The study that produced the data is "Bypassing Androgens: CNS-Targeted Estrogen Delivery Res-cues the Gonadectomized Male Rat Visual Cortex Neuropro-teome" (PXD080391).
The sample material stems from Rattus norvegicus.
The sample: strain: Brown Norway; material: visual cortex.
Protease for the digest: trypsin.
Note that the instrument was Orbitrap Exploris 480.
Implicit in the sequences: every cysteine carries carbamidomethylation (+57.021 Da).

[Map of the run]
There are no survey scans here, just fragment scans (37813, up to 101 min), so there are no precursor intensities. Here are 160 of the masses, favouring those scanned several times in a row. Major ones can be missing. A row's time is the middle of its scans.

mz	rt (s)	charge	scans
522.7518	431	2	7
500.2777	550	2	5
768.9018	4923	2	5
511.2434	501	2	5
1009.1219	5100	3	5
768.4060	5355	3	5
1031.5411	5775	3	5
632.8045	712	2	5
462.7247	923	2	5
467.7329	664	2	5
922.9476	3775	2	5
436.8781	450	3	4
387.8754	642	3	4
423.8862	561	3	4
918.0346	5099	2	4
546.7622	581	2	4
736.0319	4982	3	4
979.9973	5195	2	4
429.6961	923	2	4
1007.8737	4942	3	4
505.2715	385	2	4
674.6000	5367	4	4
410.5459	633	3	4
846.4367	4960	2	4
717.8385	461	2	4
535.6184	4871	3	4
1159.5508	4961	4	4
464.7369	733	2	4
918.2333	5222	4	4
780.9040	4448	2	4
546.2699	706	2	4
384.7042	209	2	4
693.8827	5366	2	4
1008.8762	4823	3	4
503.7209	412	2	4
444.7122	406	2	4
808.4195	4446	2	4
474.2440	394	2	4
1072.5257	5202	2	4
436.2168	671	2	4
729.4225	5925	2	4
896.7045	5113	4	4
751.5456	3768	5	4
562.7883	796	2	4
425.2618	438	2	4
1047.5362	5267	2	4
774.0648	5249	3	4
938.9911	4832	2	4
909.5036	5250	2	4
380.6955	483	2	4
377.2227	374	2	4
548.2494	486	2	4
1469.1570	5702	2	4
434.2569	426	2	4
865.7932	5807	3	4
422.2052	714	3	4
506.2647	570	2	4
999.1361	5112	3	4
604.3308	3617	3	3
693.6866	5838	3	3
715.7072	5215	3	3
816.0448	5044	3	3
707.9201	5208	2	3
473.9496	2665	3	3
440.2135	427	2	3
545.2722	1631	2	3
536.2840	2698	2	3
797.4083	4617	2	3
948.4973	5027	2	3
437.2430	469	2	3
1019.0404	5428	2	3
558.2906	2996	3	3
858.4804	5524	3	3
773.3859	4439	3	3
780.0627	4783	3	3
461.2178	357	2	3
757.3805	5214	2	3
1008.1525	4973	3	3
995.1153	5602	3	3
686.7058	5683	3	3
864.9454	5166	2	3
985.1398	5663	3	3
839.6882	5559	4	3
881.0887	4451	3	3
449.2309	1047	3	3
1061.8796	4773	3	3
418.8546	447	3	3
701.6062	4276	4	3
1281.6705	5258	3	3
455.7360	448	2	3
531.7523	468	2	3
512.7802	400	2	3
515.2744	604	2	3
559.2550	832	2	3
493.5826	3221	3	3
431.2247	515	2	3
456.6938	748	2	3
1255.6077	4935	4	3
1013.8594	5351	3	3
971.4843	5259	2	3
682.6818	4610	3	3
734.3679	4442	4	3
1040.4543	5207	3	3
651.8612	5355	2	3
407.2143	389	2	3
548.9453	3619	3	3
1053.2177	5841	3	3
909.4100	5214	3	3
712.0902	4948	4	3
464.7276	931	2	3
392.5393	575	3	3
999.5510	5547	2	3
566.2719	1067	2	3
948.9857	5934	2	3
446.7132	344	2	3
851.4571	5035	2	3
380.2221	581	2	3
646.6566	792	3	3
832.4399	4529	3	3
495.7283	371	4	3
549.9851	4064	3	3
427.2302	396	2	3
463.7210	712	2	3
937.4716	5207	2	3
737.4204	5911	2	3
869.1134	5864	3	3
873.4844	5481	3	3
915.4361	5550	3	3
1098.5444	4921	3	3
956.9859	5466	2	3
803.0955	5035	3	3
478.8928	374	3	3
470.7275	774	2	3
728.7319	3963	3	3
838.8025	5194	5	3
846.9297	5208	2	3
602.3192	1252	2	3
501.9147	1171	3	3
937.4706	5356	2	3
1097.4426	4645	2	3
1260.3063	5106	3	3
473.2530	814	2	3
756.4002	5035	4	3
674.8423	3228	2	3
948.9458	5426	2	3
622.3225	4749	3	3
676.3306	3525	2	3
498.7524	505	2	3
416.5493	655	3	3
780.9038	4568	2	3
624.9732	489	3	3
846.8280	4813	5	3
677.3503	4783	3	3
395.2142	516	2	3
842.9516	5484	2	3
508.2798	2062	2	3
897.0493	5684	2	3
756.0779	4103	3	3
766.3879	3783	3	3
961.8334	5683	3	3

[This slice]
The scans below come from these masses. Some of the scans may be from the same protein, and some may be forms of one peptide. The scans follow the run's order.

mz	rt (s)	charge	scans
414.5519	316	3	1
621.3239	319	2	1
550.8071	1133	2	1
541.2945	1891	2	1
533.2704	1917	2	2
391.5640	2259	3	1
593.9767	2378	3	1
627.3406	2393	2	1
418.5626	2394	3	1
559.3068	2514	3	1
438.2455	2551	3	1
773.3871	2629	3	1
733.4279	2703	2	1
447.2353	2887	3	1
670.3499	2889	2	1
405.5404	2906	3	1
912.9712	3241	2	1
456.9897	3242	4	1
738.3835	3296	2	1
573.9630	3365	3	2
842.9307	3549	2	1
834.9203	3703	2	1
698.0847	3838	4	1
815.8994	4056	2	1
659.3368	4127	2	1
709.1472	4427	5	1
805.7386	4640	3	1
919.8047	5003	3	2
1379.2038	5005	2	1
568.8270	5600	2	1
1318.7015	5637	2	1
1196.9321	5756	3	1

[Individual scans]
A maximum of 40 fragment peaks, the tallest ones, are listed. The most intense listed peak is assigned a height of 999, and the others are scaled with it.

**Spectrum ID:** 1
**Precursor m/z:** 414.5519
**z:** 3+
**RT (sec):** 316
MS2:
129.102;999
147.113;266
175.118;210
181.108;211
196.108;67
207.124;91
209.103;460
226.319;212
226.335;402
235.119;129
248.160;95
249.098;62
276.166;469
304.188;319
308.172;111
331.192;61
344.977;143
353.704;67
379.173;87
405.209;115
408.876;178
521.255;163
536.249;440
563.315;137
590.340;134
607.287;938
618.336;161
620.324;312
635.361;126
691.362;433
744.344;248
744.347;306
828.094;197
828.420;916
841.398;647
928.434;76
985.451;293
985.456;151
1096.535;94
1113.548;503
Fragment matches:
b2(2+)	129.102
y1	175.118
internal PH-28	207.124
internal PH	235.119
y2	276.166
b7(2+)	353.704
internal GSPH	379.173
y3	405.209
parent-17(3+)	408.876
y4	536.249
y5	607.287
b6-17	618.336
b6	635.361
y6	744.347
y7	841.398
y8	928.434
y9	985.451
y10	1113.548
Peptide: KKGSPHAMETR - 0.99
Further peaks fit a co-eluting peptide: HAVSEGTK (2+, m/z 414.71): y1 147.113, b2 209.103, y2 248.160, b3 308.172, y5 521.255, y6 620.324, y7 691.362

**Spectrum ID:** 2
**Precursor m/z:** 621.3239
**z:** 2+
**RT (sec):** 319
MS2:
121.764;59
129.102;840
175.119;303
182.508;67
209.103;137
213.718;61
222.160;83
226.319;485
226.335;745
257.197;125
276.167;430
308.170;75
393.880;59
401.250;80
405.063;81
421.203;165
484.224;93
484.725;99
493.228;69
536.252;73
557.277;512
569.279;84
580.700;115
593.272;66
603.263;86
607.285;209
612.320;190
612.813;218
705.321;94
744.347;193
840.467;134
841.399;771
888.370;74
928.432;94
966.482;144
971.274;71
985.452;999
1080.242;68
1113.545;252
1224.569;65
The same neutral mass as scan 1, at another charge and at about the same time. Shared peaks include scan 1's y2, y4, y5, y6, y7, y8, y9 and y10.
Fragment matches:
y1	175.119
internal HA	209.103
b2	257.197
y2	276.167
b4	401.250
y7(2+)	421.203
y9-18(2+)	484.224
y9-18(2+) 13C	484.725
y9(2+)	493.228
y4	536.252
y10(2+)	557.277
y5	607.285
parent-18(2+)	612.320
parent-17(2+)	612.813
y6	744.347
y7	841.399
y8	928.432
b9	966.482
y9	985.452
y10	1113.545
Peptide: KKGSPHAMETR - 0.99

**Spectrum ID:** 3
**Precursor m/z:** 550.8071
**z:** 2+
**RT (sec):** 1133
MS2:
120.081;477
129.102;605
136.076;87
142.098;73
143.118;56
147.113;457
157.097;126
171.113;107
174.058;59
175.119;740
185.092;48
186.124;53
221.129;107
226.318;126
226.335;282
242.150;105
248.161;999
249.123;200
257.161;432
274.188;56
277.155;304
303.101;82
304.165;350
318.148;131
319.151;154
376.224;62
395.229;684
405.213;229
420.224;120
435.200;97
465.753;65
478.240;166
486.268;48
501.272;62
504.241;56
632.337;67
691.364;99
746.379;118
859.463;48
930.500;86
Fragment matches:
a2	143.118
b2	171.113
y1	175.119
b3	242.150
y2	304.165
y8(2+)	465.753
y9(2+)	501.272
y4	504.241
y5	632.337
y6	746.379
y7	859.463
y8	930.500
Peptide: VAALNKAEER - 0.99

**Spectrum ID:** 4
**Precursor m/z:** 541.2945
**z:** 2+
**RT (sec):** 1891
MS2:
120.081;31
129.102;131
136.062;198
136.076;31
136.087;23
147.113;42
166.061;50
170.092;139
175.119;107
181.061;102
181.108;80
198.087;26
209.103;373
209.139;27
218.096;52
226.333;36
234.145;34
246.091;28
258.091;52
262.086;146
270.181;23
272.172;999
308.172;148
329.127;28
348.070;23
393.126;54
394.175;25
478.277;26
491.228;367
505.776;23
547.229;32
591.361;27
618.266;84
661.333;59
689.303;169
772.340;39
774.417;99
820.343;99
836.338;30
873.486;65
Fragment matches:
y1-18	129.102
y1	147.113
a2	181.108
b2	209.103
y2	234.145
internal VIG	270.181
b3	308.172
y3	394.175
b5	478.277
y4	491.228
y9(2+)	505.776
b6	591.361
y6	661.333
y7	774.417
y8	873.486
Peptide: AHVIGIPCSK - 0.99
Further peaks fit a co-eluting peptide: NM(+15.99)MAACDPR (2+, m/z 541.21): y1 175.119, b2 262.086, y2 272.172, b3 393.126, y4 547.229, y5 618.266, y6 689.303, y7 820.343

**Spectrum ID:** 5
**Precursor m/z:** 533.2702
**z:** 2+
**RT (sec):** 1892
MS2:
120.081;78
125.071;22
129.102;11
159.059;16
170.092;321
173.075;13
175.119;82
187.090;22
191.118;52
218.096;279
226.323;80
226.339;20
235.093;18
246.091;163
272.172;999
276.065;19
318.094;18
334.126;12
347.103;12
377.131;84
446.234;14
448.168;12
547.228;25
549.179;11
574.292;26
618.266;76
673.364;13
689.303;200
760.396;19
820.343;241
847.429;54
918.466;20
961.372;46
Fragment matches:
F immonium	120.081
y1	175.119
a2	191.118
y4	446.234
y5	574.292
y6	673.364
y7	760.396
y8	847.429
y9	918.466
Peptide: FASSVQGDVR - 0.90
Further peaks fit a co-eluting peptide: NMMAACDPR (2+, m/z 533.22): b2 246.091, y2 272.172, b3 377.131, b4 448.168, y4 547.228, y5 618.266, y6 689.303, y7 820.343

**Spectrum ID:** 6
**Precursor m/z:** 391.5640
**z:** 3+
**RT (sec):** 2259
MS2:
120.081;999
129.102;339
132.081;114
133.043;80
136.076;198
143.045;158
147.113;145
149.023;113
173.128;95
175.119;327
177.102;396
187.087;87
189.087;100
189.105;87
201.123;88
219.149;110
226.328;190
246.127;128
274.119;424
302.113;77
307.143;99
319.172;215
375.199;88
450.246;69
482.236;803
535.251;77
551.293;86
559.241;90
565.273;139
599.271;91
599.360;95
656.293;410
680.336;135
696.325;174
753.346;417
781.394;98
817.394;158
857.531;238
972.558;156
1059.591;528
Fragment matches:
a2	173.128
y1	175.119
b2	201.123
y5-17	599.360
y7	857.531
y8	972.558
y9	1059.591
Peptide: LSDLQATLRR - 0.85 / none of these - 0.15

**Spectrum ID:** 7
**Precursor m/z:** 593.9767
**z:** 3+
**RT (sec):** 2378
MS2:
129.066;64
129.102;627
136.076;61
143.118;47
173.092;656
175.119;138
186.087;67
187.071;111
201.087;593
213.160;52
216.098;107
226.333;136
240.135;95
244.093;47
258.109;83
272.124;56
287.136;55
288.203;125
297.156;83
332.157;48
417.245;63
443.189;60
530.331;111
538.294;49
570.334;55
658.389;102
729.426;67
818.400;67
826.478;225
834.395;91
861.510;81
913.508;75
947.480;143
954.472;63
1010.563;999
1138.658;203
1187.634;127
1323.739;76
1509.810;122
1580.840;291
Fragment matches:
y1	175.119
b2	216.098
b3	287.136
y3	417.245
y8	954.472
Peptide: SQAVQALQATNHNLER - 0.90

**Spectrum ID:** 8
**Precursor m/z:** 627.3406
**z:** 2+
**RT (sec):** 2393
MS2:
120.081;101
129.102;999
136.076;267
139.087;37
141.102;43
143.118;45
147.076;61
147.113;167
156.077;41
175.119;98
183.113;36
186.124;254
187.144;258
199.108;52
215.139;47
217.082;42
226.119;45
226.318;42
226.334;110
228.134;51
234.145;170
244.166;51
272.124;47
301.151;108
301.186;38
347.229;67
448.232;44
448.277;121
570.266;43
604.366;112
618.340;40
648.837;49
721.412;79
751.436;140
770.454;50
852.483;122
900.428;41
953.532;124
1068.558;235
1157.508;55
Fragment matches:
F immonium	120.081
y1-18	129.102
y1	147.113
b2	186.124
y2	234.145
b3	301.151
y3	347.229
y4	448.277
y6	604.366
parent-18(2+)	618.340
y7	751.436
y8	852.483
y9	953.532
y10	1068.558
Peptide: GKDTTFGVTLSK - 0.99

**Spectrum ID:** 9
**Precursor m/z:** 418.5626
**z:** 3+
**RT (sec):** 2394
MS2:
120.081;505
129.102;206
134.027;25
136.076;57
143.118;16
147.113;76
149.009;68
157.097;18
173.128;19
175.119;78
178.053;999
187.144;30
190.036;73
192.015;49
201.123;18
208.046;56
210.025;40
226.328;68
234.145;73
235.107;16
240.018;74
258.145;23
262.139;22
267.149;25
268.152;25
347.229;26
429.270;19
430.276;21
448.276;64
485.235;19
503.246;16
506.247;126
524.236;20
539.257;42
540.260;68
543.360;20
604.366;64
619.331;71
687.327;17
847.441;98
Same neutral mass as scan 8, in a different charge state and at about the same time. Recurring here: scan 8's y1, y2, y3, y4 and y6.
Fragment matches:
F immonium	120.081
y1-18	129.102
y1	147.113
y2	234.145
internal GVT	258.145
y3	347.229
y4	448.276
b5-18	485.235
b5	503.246
y6	604.366
Peptide: GKDTTFGVTLSK - 0.99
Further peaks fit a co-eluting peptide: HRPDLIDFDK (3+, m/z 419.22): y2 262.139, b4 506.247, y4 524.236, b5 619.331, b7 847.441

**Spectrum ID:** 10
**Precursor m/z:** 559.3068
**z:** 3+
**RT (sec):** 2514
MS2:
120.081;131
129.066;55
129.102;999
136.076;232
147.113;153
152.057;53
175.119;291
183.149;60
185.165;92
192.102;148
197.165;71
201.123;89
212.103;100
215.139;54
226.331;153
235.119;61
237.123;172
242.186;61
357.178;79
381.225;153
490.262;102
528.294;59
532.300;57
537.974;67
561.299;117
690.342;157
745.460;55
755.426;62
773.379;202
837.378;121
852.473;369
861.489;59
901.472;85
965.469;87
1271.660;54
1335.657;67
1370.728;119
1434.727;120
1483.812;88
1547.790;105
Fragment matches:
y1	175.119
y4-17(2+)	237.123
b2	242.186
internal VEQ	357.178
y4	490.262
parent-64(3+)	537.974
y5	561.299
y6	690.342
y7-64	773.379
y7	837.378
y8-64	901.472
y8	965.469
y11-64	1271.660
y11	1335.657
y12-64	1370.728
y12	1434.727
y13-64	1483.812
Peptide: KLVEQLKM(+15.99)EASIDR - 0.99

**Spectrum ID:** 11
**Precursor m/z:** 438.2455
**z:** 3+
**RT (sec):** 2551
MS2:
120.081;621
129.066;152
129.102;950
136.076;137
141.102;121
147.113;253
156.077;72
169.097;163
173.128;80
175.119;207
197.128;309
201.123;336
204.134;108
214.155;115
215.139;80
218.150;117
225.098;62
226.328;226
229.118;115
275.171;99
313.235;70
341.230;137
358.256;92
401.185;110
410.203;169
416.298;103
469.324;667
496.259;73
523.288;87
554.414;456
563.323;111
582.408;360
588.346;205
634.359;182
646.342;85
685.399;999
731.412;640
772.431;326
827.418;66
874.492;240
Fragment matches:
y1	175.119
a2	214.155
b4-18	410.203
y3	416.298
b5-18	523.288
y5	588.346
y6	685.399
y7	772.431
Peptide: QIADLSPGDKLR - 0.90
Further peaks fit a co-eluting peptide: RALKIPAMTIAK (3+, m/z 438.28): y1 147.113, y2 218.150, b3 341.230, b4 469.324, y5 563.323, b5 582.408, y6 634.359, y7 731.412

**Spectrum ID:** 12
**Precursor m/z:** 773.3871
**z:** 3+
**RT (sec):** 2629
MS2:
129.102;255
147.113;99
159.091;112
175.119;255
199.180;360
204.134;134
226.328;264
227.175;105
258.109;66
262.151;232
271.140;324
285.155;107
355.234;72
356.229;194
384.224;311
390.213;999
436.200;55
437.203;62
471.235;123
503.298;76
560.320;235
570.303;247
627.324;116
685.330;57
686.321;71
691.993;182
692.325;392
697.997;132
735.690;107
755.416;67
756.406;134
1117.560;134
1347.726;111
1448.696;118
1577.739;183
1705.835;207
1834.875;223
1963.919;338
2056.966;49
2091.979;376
Fragment matches:
y1	175.119
a2	199.180
b2	227.175
y2	262.151
b3	355.234
y17(3+)	697.997
y18(3+)	735.690
y9	1117.560
y12	1448.696
y13	1577.739
y14	1705.835
y15	1834.875
y16	1963.919
y17	2091.979
Peptide: LIQEEKETTEQRAEELESR - 0.99

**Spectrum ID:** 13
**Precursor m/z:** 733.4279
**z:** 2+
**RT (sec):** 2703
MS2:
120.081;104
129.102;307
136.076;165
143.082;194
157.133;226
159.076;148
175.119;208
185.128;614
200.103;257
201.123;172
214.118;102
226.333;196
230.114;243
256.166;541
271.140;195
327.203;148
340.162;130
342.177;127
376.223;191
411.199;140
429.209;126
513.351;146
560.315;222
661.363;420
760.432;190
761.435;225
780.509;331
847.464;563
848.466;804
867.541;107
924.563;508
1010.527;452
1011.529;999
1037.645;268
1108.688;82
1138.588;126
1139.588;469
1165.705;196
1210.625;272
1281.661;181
Fragment matches:
y1-18	129.102
b2	159.076
internal AAG	200.103
internal AAA	214.118
b3	230.114
internal AAAG	271.140
b5-18	340.162
b6-18	411.199
b6	429.209
y4	513.351
y7	780.509
y8	867.541
y9	924.563
y10	1037.645
y11	1108.688
y12	1165.705
Peptide: SAAAGALGSPGLPLRK - 0.99
Further peaks fit a co-eluting peptide: IAAAQYSVTGSAVAR (2+, m/z 732.89): y1 175.119, b2 185.128, b3 256.166, b4 327.203, y6 560.315, y7 661.363, y8 760.432, y9 847.464, y10 1010.527, y11 1138.588

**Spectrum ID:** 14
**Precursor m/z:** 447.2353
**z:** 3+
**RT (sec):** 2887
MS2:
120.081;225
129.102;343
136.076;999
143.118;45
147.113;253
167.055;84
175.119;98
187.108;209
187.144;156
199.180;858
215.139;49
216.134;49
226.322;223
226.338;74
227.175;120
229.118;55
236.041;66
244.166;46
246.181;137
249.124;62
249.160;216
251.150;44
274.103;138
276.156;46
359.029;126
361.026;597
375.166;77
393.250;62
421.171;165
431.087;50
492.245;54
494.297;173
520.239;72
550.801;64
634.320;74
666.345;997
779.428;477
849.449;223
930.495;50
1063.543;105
Fragment matches:
y1-18	129.102
Y immonium	136.076
y1	147.113
a2	249.160
y2	276.156
y5	634.320
y7	849.449
y9	1063.543
Peptide: YLDVSKNMLEK - 0.99

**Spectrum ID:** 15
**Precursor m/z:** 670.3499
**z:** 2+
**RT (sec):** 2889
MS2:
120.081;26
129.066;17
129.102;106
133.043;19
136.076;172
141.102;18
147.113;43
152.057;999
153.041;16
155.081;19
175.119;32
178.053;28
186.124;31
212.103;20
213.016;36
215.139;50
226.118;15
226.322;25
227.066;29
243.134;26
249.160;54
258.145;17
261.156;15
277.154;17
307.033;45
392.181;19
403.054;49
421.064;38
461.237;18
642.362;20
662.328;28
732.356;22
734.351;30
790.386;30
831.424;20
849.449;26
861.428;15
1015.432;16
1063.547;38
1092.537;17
Same neutral mass as scan 14, in a different charge state and at about the same time. The peaks in common include scan 14's y1, y7 and y9.
Fragment matches:
y1-18	129.102
Y immonium	136.076
y1	147.113
a2	249.160
y2-18	258.145
b2	277.154
b3	392.181
y7	849.449
y9	1063.547
Peptide: YLDVSKNMLEK - 0.90

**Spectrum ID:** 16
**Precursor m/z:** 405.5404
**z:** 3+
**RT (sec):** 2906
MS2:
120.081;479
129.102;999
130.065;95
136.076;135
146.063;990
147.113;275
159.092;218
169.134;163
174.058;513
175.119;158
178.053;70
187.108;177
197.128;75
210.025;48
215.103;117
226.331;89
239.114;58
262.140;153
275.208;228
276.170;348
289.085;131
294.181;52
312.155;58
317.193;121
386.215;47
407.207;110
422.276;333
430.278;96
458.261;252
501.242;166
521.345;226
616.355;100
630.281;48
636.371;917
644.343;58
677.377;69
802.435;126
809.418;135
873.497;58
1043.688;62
Fragment matches:
W immonium	159.092
y1	175.119
y3	317.193
y4	430.278
y5	616.355
y6	802.435
Peptide: SSTHWWLAAR - 0.90

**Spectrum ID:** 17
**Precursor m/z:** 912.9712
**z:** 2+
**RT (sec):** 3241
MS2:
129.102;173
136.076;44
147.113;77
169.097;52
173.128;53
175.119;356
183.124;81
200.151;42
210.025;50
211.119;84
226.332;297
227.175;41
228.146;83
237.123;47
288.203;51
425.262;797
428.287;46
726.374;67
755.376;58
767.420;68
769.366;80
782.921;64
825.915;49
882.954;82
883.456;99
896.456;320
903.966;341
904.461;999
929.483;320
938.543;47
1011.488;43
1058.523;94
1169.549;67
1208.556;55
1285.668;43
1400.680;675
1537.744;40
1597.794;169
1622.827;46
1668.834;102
Fragment matches:
internal AP	169.097
y1	175.119
a2	200.151
b2-17	211.119
b2	228.146
y2	288.203
y3	425.262
y6	767.420
b14(2+)	769.366
b15(2+)	825.915
y7	896.456
parent-18(2+)	903.966
parent-17(2+)	904.461
b9	929.483
y8	1011.488
b10	1058.523
y10	1169.549
b13	1400.680
b14	1537.744
y14	1597.794
y15	1668.834
Peptide: RAPAFLSADEVQDHLR - 0.99

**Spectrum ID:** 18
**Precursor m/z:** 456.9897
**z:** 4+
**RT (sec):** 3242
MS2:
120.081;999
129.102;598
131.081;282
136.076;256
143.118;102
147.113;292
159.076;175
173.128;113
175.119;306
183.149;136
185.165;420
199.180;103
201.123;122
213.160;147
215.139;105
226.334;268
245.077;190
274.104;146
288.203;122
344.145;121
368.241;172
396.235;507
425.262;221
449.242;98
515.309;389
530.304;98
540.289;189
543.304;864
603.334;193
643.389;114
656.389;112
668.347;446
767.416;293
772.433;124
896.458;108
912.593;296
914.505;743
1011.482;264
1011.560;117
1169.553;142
The same neutral mass as scan 17, in a different charge state and at about the same time. Shared peaks include scan 17's y1, y2, y3, y6, y7, y8 and y10.
Fragment matches:
F immonium	120.081
internal SA-28	131.081
internal SA	159.076
internal LS-28	173.128
y1	175.119
internal LS	201.123
internal DE	245.077
internal SAD	274.104
y2	288.203
internal DEV	344.145
a4	368.241
b4	396.235
y3	425.262
a5	515.309
y4	540.289
b5	543.304
b6	656.389
y5	668.347
y6	767.416
y7	896.458
y8	1011.482
y10	1169.553
Peptide: RAPAFLSADEVQDHLR - 0.99

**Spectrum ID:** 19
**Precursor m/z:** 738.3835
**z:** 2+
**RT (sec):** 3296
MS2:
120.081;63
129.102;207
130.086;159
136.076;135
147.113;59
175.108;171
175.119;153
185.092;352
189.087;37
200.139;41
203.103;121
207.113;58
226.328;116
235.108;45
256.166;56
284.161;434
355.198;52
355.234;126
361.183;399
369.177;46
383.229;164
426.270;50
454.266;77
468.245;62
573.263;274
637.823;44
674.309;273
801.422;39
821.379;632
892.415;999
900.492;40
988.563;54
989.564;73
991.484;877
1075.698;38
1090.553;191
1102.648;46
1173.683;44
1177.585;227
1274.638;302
Fragment matches:
Y immonium	136.076
y1	175.119
a2	207.113
b2	235.108
y7	801.422
y8	900.492
Peptide: YANNLVQLDNGVR - 0.90

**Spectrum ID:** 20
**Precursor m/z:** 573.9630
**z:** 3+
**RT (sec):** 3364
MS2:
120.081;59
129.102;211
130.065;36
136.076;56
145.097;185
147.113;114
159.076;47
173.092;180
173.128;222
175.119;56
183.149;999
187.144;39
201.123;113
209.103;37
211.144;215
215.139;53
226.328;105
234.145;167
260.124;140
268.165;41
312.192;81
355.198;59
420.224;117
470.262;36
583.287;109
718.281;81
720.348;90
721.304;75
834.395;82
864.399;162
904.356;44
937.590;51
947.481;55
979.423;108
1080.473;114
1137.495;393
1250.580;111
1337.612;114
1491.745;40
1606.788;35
Fragment matches:
a2	173.128
y1	175.119
b2	201.123
y6	721.304
y7	834.395
y8	947.481
y14	1606.788
Peptide: LSETVDKLLSESNER - 0.90

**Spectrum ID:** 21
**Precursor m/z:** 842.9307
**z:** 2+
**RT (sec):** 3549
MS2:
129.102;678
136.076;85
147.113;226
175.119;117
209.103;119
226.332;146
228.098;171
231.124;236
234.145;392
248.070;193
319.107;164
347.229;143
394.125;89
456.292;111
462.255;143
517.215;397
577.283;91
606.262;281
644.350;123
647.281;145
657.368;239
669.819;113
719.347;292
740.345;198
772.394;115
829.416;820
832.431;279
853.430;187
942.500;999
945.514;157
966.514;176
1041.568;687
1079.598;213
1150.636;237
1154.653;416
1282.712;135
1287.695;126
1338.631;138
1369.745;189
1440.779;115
Fragment matches:
y1-18	129.102
Y immonium	136.076
y1	147.113
y2	234.145
y3	347.229
y4	462.255
b11	1338.631
Peptide: GLEWIANIYYDLSK - 0.60 / none of these - 0.40

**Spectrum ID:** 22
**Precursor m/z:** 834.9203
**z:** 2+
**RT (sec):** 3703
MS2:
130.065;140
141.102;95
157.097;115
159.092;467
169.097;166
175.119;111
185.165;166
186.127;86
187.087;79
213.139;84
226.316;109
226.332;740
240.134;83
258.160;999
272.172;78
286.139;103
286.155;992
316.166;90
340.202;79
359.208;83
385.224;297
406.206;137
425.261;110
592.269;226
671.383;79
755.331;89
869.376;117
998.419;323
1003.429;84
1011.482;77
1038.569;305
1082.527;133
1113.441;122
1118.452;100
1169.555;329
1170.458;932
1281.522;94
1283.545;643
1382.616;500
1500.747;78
Against scan 17, this peptide measures about 156.10 Da lighter. Shared peaks include that scan's y1, y3, y8 and y10.
Fragment matches:
a2	141.102
b2	169.097
y1	175.119
b3	240.134
y3	425.261
y8	1011.482
y9	1082.527
y10	1169.555
y13	1500.747
Peptide: APAFLSADEVQDHLR - 0.90

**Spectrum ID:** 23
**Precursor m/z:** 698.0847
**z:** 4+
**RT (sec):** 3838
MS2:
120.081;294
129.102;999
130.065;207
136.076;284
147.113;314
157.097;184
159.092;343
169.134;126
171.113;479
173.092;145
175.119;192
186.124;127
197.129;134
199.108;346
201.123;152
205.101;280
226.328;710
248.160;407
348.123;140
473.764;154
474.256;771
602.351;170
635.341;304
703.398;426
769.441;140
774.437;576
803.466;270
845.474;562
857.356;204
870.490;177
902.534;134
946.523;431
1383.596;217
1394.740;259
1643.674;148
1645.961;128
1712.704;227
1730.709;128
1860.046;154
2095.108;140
Fragment matches:
y1-18	129.102
y1	147.113
W immonium	159.092
a2	171.113
internal TA	173.092
b2	199.108
internal SL	201.123
y2	248.160
internal MES	348.123
y9(2+)	473.764
y4	474.256
y5	602.351
y6	703.398
y7	774.437
y8	845.474
b15-17(2+)	857.356
y9	946.523
b12	1383.596
b14	1643.674
b15-18	1712.704
b15	1730.709
Peptide: TPTGNVWMTHEEMESLTAATKPETK - 0.99

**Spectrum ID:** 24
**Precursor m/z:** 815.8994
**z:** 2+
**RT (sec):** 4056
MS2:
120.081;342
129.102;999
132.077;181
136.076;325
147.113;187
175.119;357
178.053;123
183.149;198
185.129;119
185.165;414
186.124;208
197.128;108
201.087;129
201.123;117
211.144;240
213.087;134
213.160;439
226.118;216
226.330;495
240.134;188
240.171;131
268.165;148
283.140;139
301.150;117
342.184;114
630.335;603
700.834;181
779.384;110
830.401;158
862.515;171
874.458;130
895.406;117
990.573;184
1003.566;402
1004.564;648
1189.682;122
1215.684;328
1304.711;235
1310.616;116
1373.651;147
Fragment matches:
F immonium	120.081
a2	129.102
y1	175.119
b3-18	240.134
internal MLP	342.184
y5	630.335
y7	874.458
y12	1373.651
Peptide: GVTPDSAEMLPPNFR - 0.90

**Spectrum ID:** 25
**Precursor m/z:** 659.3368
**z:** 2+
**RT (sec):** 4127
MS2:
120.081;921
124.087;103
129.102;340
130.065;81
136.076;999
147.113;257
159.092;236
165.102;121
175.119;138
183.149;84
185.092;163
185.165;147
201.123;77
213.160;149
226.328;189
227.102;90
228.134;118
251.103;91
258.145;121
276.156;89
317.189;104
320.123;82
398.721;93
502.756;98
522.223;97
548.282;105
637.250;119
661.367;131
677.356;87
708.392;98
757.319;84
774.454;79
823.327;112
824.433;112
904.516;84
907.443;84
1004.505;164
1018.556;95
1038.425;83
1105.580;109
Fragment matches:
F immonium	120.081
y1-18	129.102
y1	147.113
a2	185.092
y6	708.392
y8	904.516
y10	1018.556
y11	1105.580
Peptide: DPSGGPVSLDFVK - 0.90

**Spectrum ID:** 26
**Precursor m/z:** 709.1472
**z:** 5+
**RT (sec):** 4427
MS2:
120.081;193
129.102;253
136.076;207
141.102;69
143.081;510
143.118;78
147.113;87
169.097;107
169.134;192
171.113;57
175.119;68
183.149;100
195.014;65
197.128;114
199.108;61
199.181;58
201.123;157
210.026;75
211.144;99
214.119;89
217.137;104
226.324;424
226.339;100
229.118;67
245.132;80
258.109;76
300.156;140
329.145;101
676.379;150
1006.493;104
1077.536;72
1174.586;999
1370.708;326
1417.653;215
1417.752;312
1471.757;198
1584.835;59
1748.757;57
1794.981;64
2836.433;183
Fragment matches:
F immonium	120.081
y1-18	129.102
Y immonium	136.076
internal PA-28	141.102
b2	143.081
y1	147.113
internal PA	169.097
internal PV-28	169.134
internal TP-28	171.113
internal PL-28	183.149
internal PV	197.128
internal TP	199.108
internal DL-28	201.123
internal PL	211.144
b3	214.119
internal LM-28	217.137
internal DL	229.118
internal LM	245.132
internal AAD	258.109
internal ADL	300.156
b4	329.145
y5	676.379
y8	1006.493
y9	1077.536
y10	1174.586
y12	1370.708
y13	1471.757
y14	1584.835
y16	1794.981
Peptide: AAADLMAYCEAHAKEDPLLTPVPASENPFREK - 0.90

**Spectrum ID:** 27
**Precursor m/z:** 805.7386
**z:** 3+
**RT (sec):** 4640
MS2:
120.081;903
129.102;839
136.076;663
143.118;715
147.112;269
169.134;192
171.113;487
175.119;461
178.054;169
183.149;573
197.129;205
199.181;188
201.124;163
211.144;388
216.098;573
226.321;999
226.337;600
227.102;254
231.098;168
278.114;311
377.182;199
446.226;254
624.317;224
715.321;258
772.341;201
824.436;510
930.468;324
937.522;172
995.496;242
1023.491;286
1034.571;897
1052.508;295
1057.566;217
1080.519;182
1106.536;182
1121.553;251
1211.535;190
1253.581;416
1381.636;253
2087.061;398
Fragment matches:
F immonium	120.081
y1-18	129.102
Y immonium	136.076
a2	143.118
y1	147.112
b2	171.113
internal PI-28	183.149
internal VT	201.124
internal PI	211.144
internal TE	231.098
y5	624.317
y7	824.436
y8	937.522
a9	995.496
b9	1023.491
y9	1034.571
b10-18	1106.536
b11	1253.581
b12	1381.636
Peptide: AVTGYRDPYTEQPISLFQAMK - 0.90

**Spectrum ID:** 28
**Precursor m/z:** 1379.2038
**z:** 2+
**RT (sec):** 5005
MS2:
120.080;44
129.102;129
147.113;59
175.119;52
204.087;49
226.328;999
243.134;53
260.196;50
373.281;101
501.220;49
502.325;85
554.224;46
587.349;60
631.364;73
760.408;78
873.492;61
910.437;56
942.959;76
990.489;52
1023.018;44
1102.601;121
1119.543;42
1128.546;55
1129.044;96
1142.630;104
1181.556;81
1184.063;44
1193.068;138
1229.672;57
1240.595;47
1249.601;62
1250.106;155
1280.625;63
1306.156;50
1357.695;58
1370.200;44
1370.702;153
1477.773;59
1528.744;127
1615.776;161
Fragment matches:
F immonium	120.080
y1-18	129.102
y1	147.113
internal IE	243.134
y2	260.196
y3	373.281
internal IEEE	501.220
y4	502.325
b4	554.224
y5	631.364
y6	760.408
y7	873.492
b7	910.437
b16(2+)	942.959
b17-18(2+)	990.489
y19(2+)	1102.601
b19-18(2+)	1119.543
b19(2+)	1128.546
b19(2+) 13C	1129.044
y10	1142.630
b9	1181.556
b20-18(2+)	1184.063
b20(2+)	1193.068
y11	1229.672
b21-18(2+)	1240.595
b21(2+)	1249.601
b21(2+) 13C	1250.106
b10	1280.625
b22(2+)	1306.156
parent-18(2+)	1370.200
parent-17(2+)	1370.702
y13	1477.773
b12	1528.744
b13	1615.776
Peptide: FYQDLKDRDVTFSPATIEEELIK - 0.99

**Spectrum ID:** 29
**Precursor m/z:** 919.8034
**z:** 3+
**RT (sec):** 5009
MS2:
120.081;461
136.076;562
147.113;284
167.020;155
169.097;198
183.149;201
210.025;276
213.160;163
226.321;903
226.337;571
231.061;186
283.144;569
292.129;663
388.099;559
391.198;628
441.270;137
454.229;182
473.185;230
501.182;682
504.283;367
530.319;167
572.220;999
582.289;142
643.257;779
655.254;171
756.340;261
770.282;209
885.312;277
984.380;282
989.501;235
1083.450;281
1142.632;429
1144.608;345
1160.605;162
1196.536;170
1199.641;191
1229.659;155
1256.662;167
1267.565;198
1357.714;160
Same neutral mass as scan 28, in a different charge state and at about the same time. Shared peaks include scan 28's y1, y10 and y11.
Fragment matches:
F immonium	120.081
Y immonium	136.076
y1	147.113
a2	283.144
y10	1142.632
y11	1229.659
Peptide: FYQDLKDRDVTFSPATIEEELIK - 0.60 / none of these - 0.40
Further peaks fit a co-eluting peptide: TTAGSYSSPPAAPYSTLQAPALSVTGPITANSEQIAR (4+, m/z 919.72): y9 989.501, y11 1199.641, y12 1256.662, y13 1357.714

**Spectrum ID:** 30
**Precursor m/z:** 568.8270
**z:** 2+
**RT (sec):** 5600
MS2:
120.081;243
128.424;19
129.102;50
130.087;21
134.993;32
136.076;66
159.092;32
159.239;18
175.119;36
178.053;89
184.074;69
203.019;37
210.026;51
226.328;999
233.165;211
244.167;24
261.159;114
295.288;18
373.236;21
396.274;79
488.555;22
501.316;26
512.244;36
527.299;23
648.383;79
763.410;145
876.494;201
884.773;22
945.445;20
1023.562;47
Fragment matches:
F immonium	120.081
y1	175.119
a2	233.165
b2	261.159
y4	501.316
y5	648.383
y6	763.410
y7	876.494
y8	1023.562
Peptide: LFLDFLNVR - 0.99

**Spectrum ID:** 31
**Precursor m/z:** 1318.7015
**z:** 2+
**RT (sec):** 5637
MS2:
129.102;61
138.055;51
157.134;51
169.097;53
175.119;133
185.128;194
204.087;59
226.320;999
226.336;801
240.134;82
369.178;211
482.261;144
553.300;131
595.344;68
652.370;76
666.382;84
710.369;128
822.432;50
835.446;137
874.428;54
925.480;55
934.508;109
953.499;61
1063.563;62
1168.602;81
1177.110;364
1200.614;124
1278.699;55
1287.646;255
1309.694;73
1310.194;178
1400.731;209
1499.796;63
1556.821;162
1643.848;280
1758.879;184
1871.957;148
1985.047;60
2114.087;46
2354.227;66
Fragment matches:
a2	157.134
internal PA	169.097
y1	175.119
b2	185.128
internal PAA	240.134
internal PAAE	369.178
internal PAAEL	482.261
internal PAAELL	595.344
b7	652.370
y14(2+)	822.432
y6	835.446
y7	934.508
y8	1063.563
y21-17(2+)	1168.602
y21(2+)	1177.110
y9	1200.614
y10	1287.646
parent-18(2+)	1309.694
parent-17(2+)	1310.194
y11	1400.731
y12	1499.796
y13	1556.821
y14	1643.848
y15	1758.879
y16	1871.957
y17	1985.047
y18	2114.087
Peptide: ALVPAAELLDSGVISHEVYQQLQR - 0.99

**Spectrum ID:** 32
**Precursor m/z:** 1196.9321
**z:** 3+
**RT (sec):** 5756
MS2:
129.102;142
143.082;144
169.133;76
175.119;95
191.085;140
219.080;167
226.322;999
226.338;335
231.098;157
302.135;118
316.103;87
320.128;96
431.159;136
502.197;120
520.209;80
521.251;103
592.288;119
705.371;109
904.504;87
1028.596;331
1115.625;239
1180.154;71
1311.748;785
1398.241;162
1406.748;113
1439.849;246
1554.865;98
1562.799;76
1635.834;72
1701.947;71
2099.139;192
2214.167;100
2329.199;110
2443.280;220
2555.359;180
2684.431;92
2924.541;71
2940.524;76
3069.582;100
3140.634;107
Fragment matches: nothing assigned
Peptide: unassigned

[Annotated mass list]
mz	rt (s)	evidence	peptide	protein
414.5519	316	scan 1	KKGSPHAMETR	Vbp1
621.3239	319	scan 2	KKGSPHAMETR	Vbp1
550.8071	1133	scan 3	VAALNKAEER	Ppfia3
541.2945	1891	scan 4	AHVIGIPCSK	Omg
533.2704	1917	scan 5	FASSVQGDVR	Crym
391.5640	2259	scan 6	LSDLQATLRR	Nckipsd
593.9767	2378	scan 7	SQAVQALQATNHNLER	Usp13
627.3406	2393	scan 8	GKDTTFGVTLSK	Omg
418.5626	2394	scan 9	GKDTTFGVTLSK	Omg
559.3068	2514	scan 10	KLVEQLKM(+15.99)EASIDR	Gng2
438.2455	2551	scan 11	QIADLSPGDKLR	Nckipsd
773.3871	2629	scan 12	LIQEEKETTEQRAEELESR	Ppfia3
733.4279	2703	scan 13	SAAAGALGSPGLPLRK	Ppfia3
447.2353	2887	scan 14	YLDVSKNMLEK	Omg
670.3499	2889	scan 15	YLDVSKNMLEK	Omg
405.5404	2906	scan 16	SSTHWWLAAR	Nckipsd
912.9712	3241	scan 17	RAPAFLSADEVQDHLR	Crym
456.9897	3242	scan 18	RAPAFLSADEVQDHLR	Crym
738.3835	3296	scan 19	YANNLVQLDNGVR	Usp13
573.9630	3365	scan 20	LSETVDKLLSESNER	Ppfia3
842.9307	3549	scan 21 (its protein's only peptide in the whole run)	GLEWIANIYYDLSK (uncertain)	Ig-like domain-containing protein (A0A8I6AHR8), if the peptide is right (rests on one peptide)
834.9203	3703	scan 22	APAFLSADEVQDHLR	Crym
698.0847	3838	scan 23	TPTGNVWMTHEEMESLTAATKPETK	Ppfia3
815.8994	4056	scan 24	GVTPDSAEMLPPNFR	Ppfia3
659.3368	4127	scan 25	DPSGGPVSLDFVK	Sardh
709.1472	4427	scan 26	AAADLMAYCEAHAKEDPLLTPVPASENPFREK	Gng2
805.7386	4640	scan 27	AVTGYRDPYTEQPISLFQAMK	Plec
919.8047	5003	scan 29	FYQDLKDRDVTFSPATIEEELIK (uncertain)	Manf, if the peptide is right
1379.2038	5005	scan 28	FYQDLKDRDVTFSPATIEEELIK	Manf
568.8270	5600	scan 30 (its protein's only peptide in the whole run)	LFLDFLNVR	Snx24 (rests on one peptide)
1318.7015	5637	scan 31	ALVPAAELLDSGVISHEVYQQLQR	Plec
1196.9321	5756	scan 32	no label	-

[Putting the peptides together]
- Scans 3, 12, 13, 20, 23 and 24: 6 peptides of Liprin-alpha-3 (Ppfia3, Q91Z79). These scans cover residues 382-391, 430-444, 618-636, 913-937 and 1139-1169 of its 1192 residues.
- Scans 4, 8, 9, 14 and 15: 3 peptides of Oligodendrocyte-myelin glycoprotein (Omg, F7EYB9). These scans cover residues 130-140, 250-259 and 312-323 of its 443 residues.
- Scans 5, 17, 18 and 22: 3 peptides of Ketimine reductase mu-crystallin (Crym, Q9QYU4). These scans cover residues 3-18 and 176-185 of its 313 residues.
- Scans 6, 11 and 16: 3 peptides of NCK interacting protein with SH3 domain (Nckipsd, D3ZWX4). These scans cover residues 87-96, 695-706 and 729-738 of its 771 residues.
- Scans 7 and 19: 2 peptides of Ubiquitin carboxyl-terminal hydrolase (Usp13, A0ABK0M4U5). These scans cover residues 189-201 and 739-754 of its 906 residues.
- Scans 10 and 26: 2 peptides of Guanine nucleotide-binding protein subunit gamma (Gng2, A6KKL4). These scans cover residues 14-27 and 33-64 of its 71 residues.
- Scans 27 and 31: 2 peptides of Plectin (Plec, P30427). These scans cover residues 3119-3142 and 3907-3927 of its 4687 residues.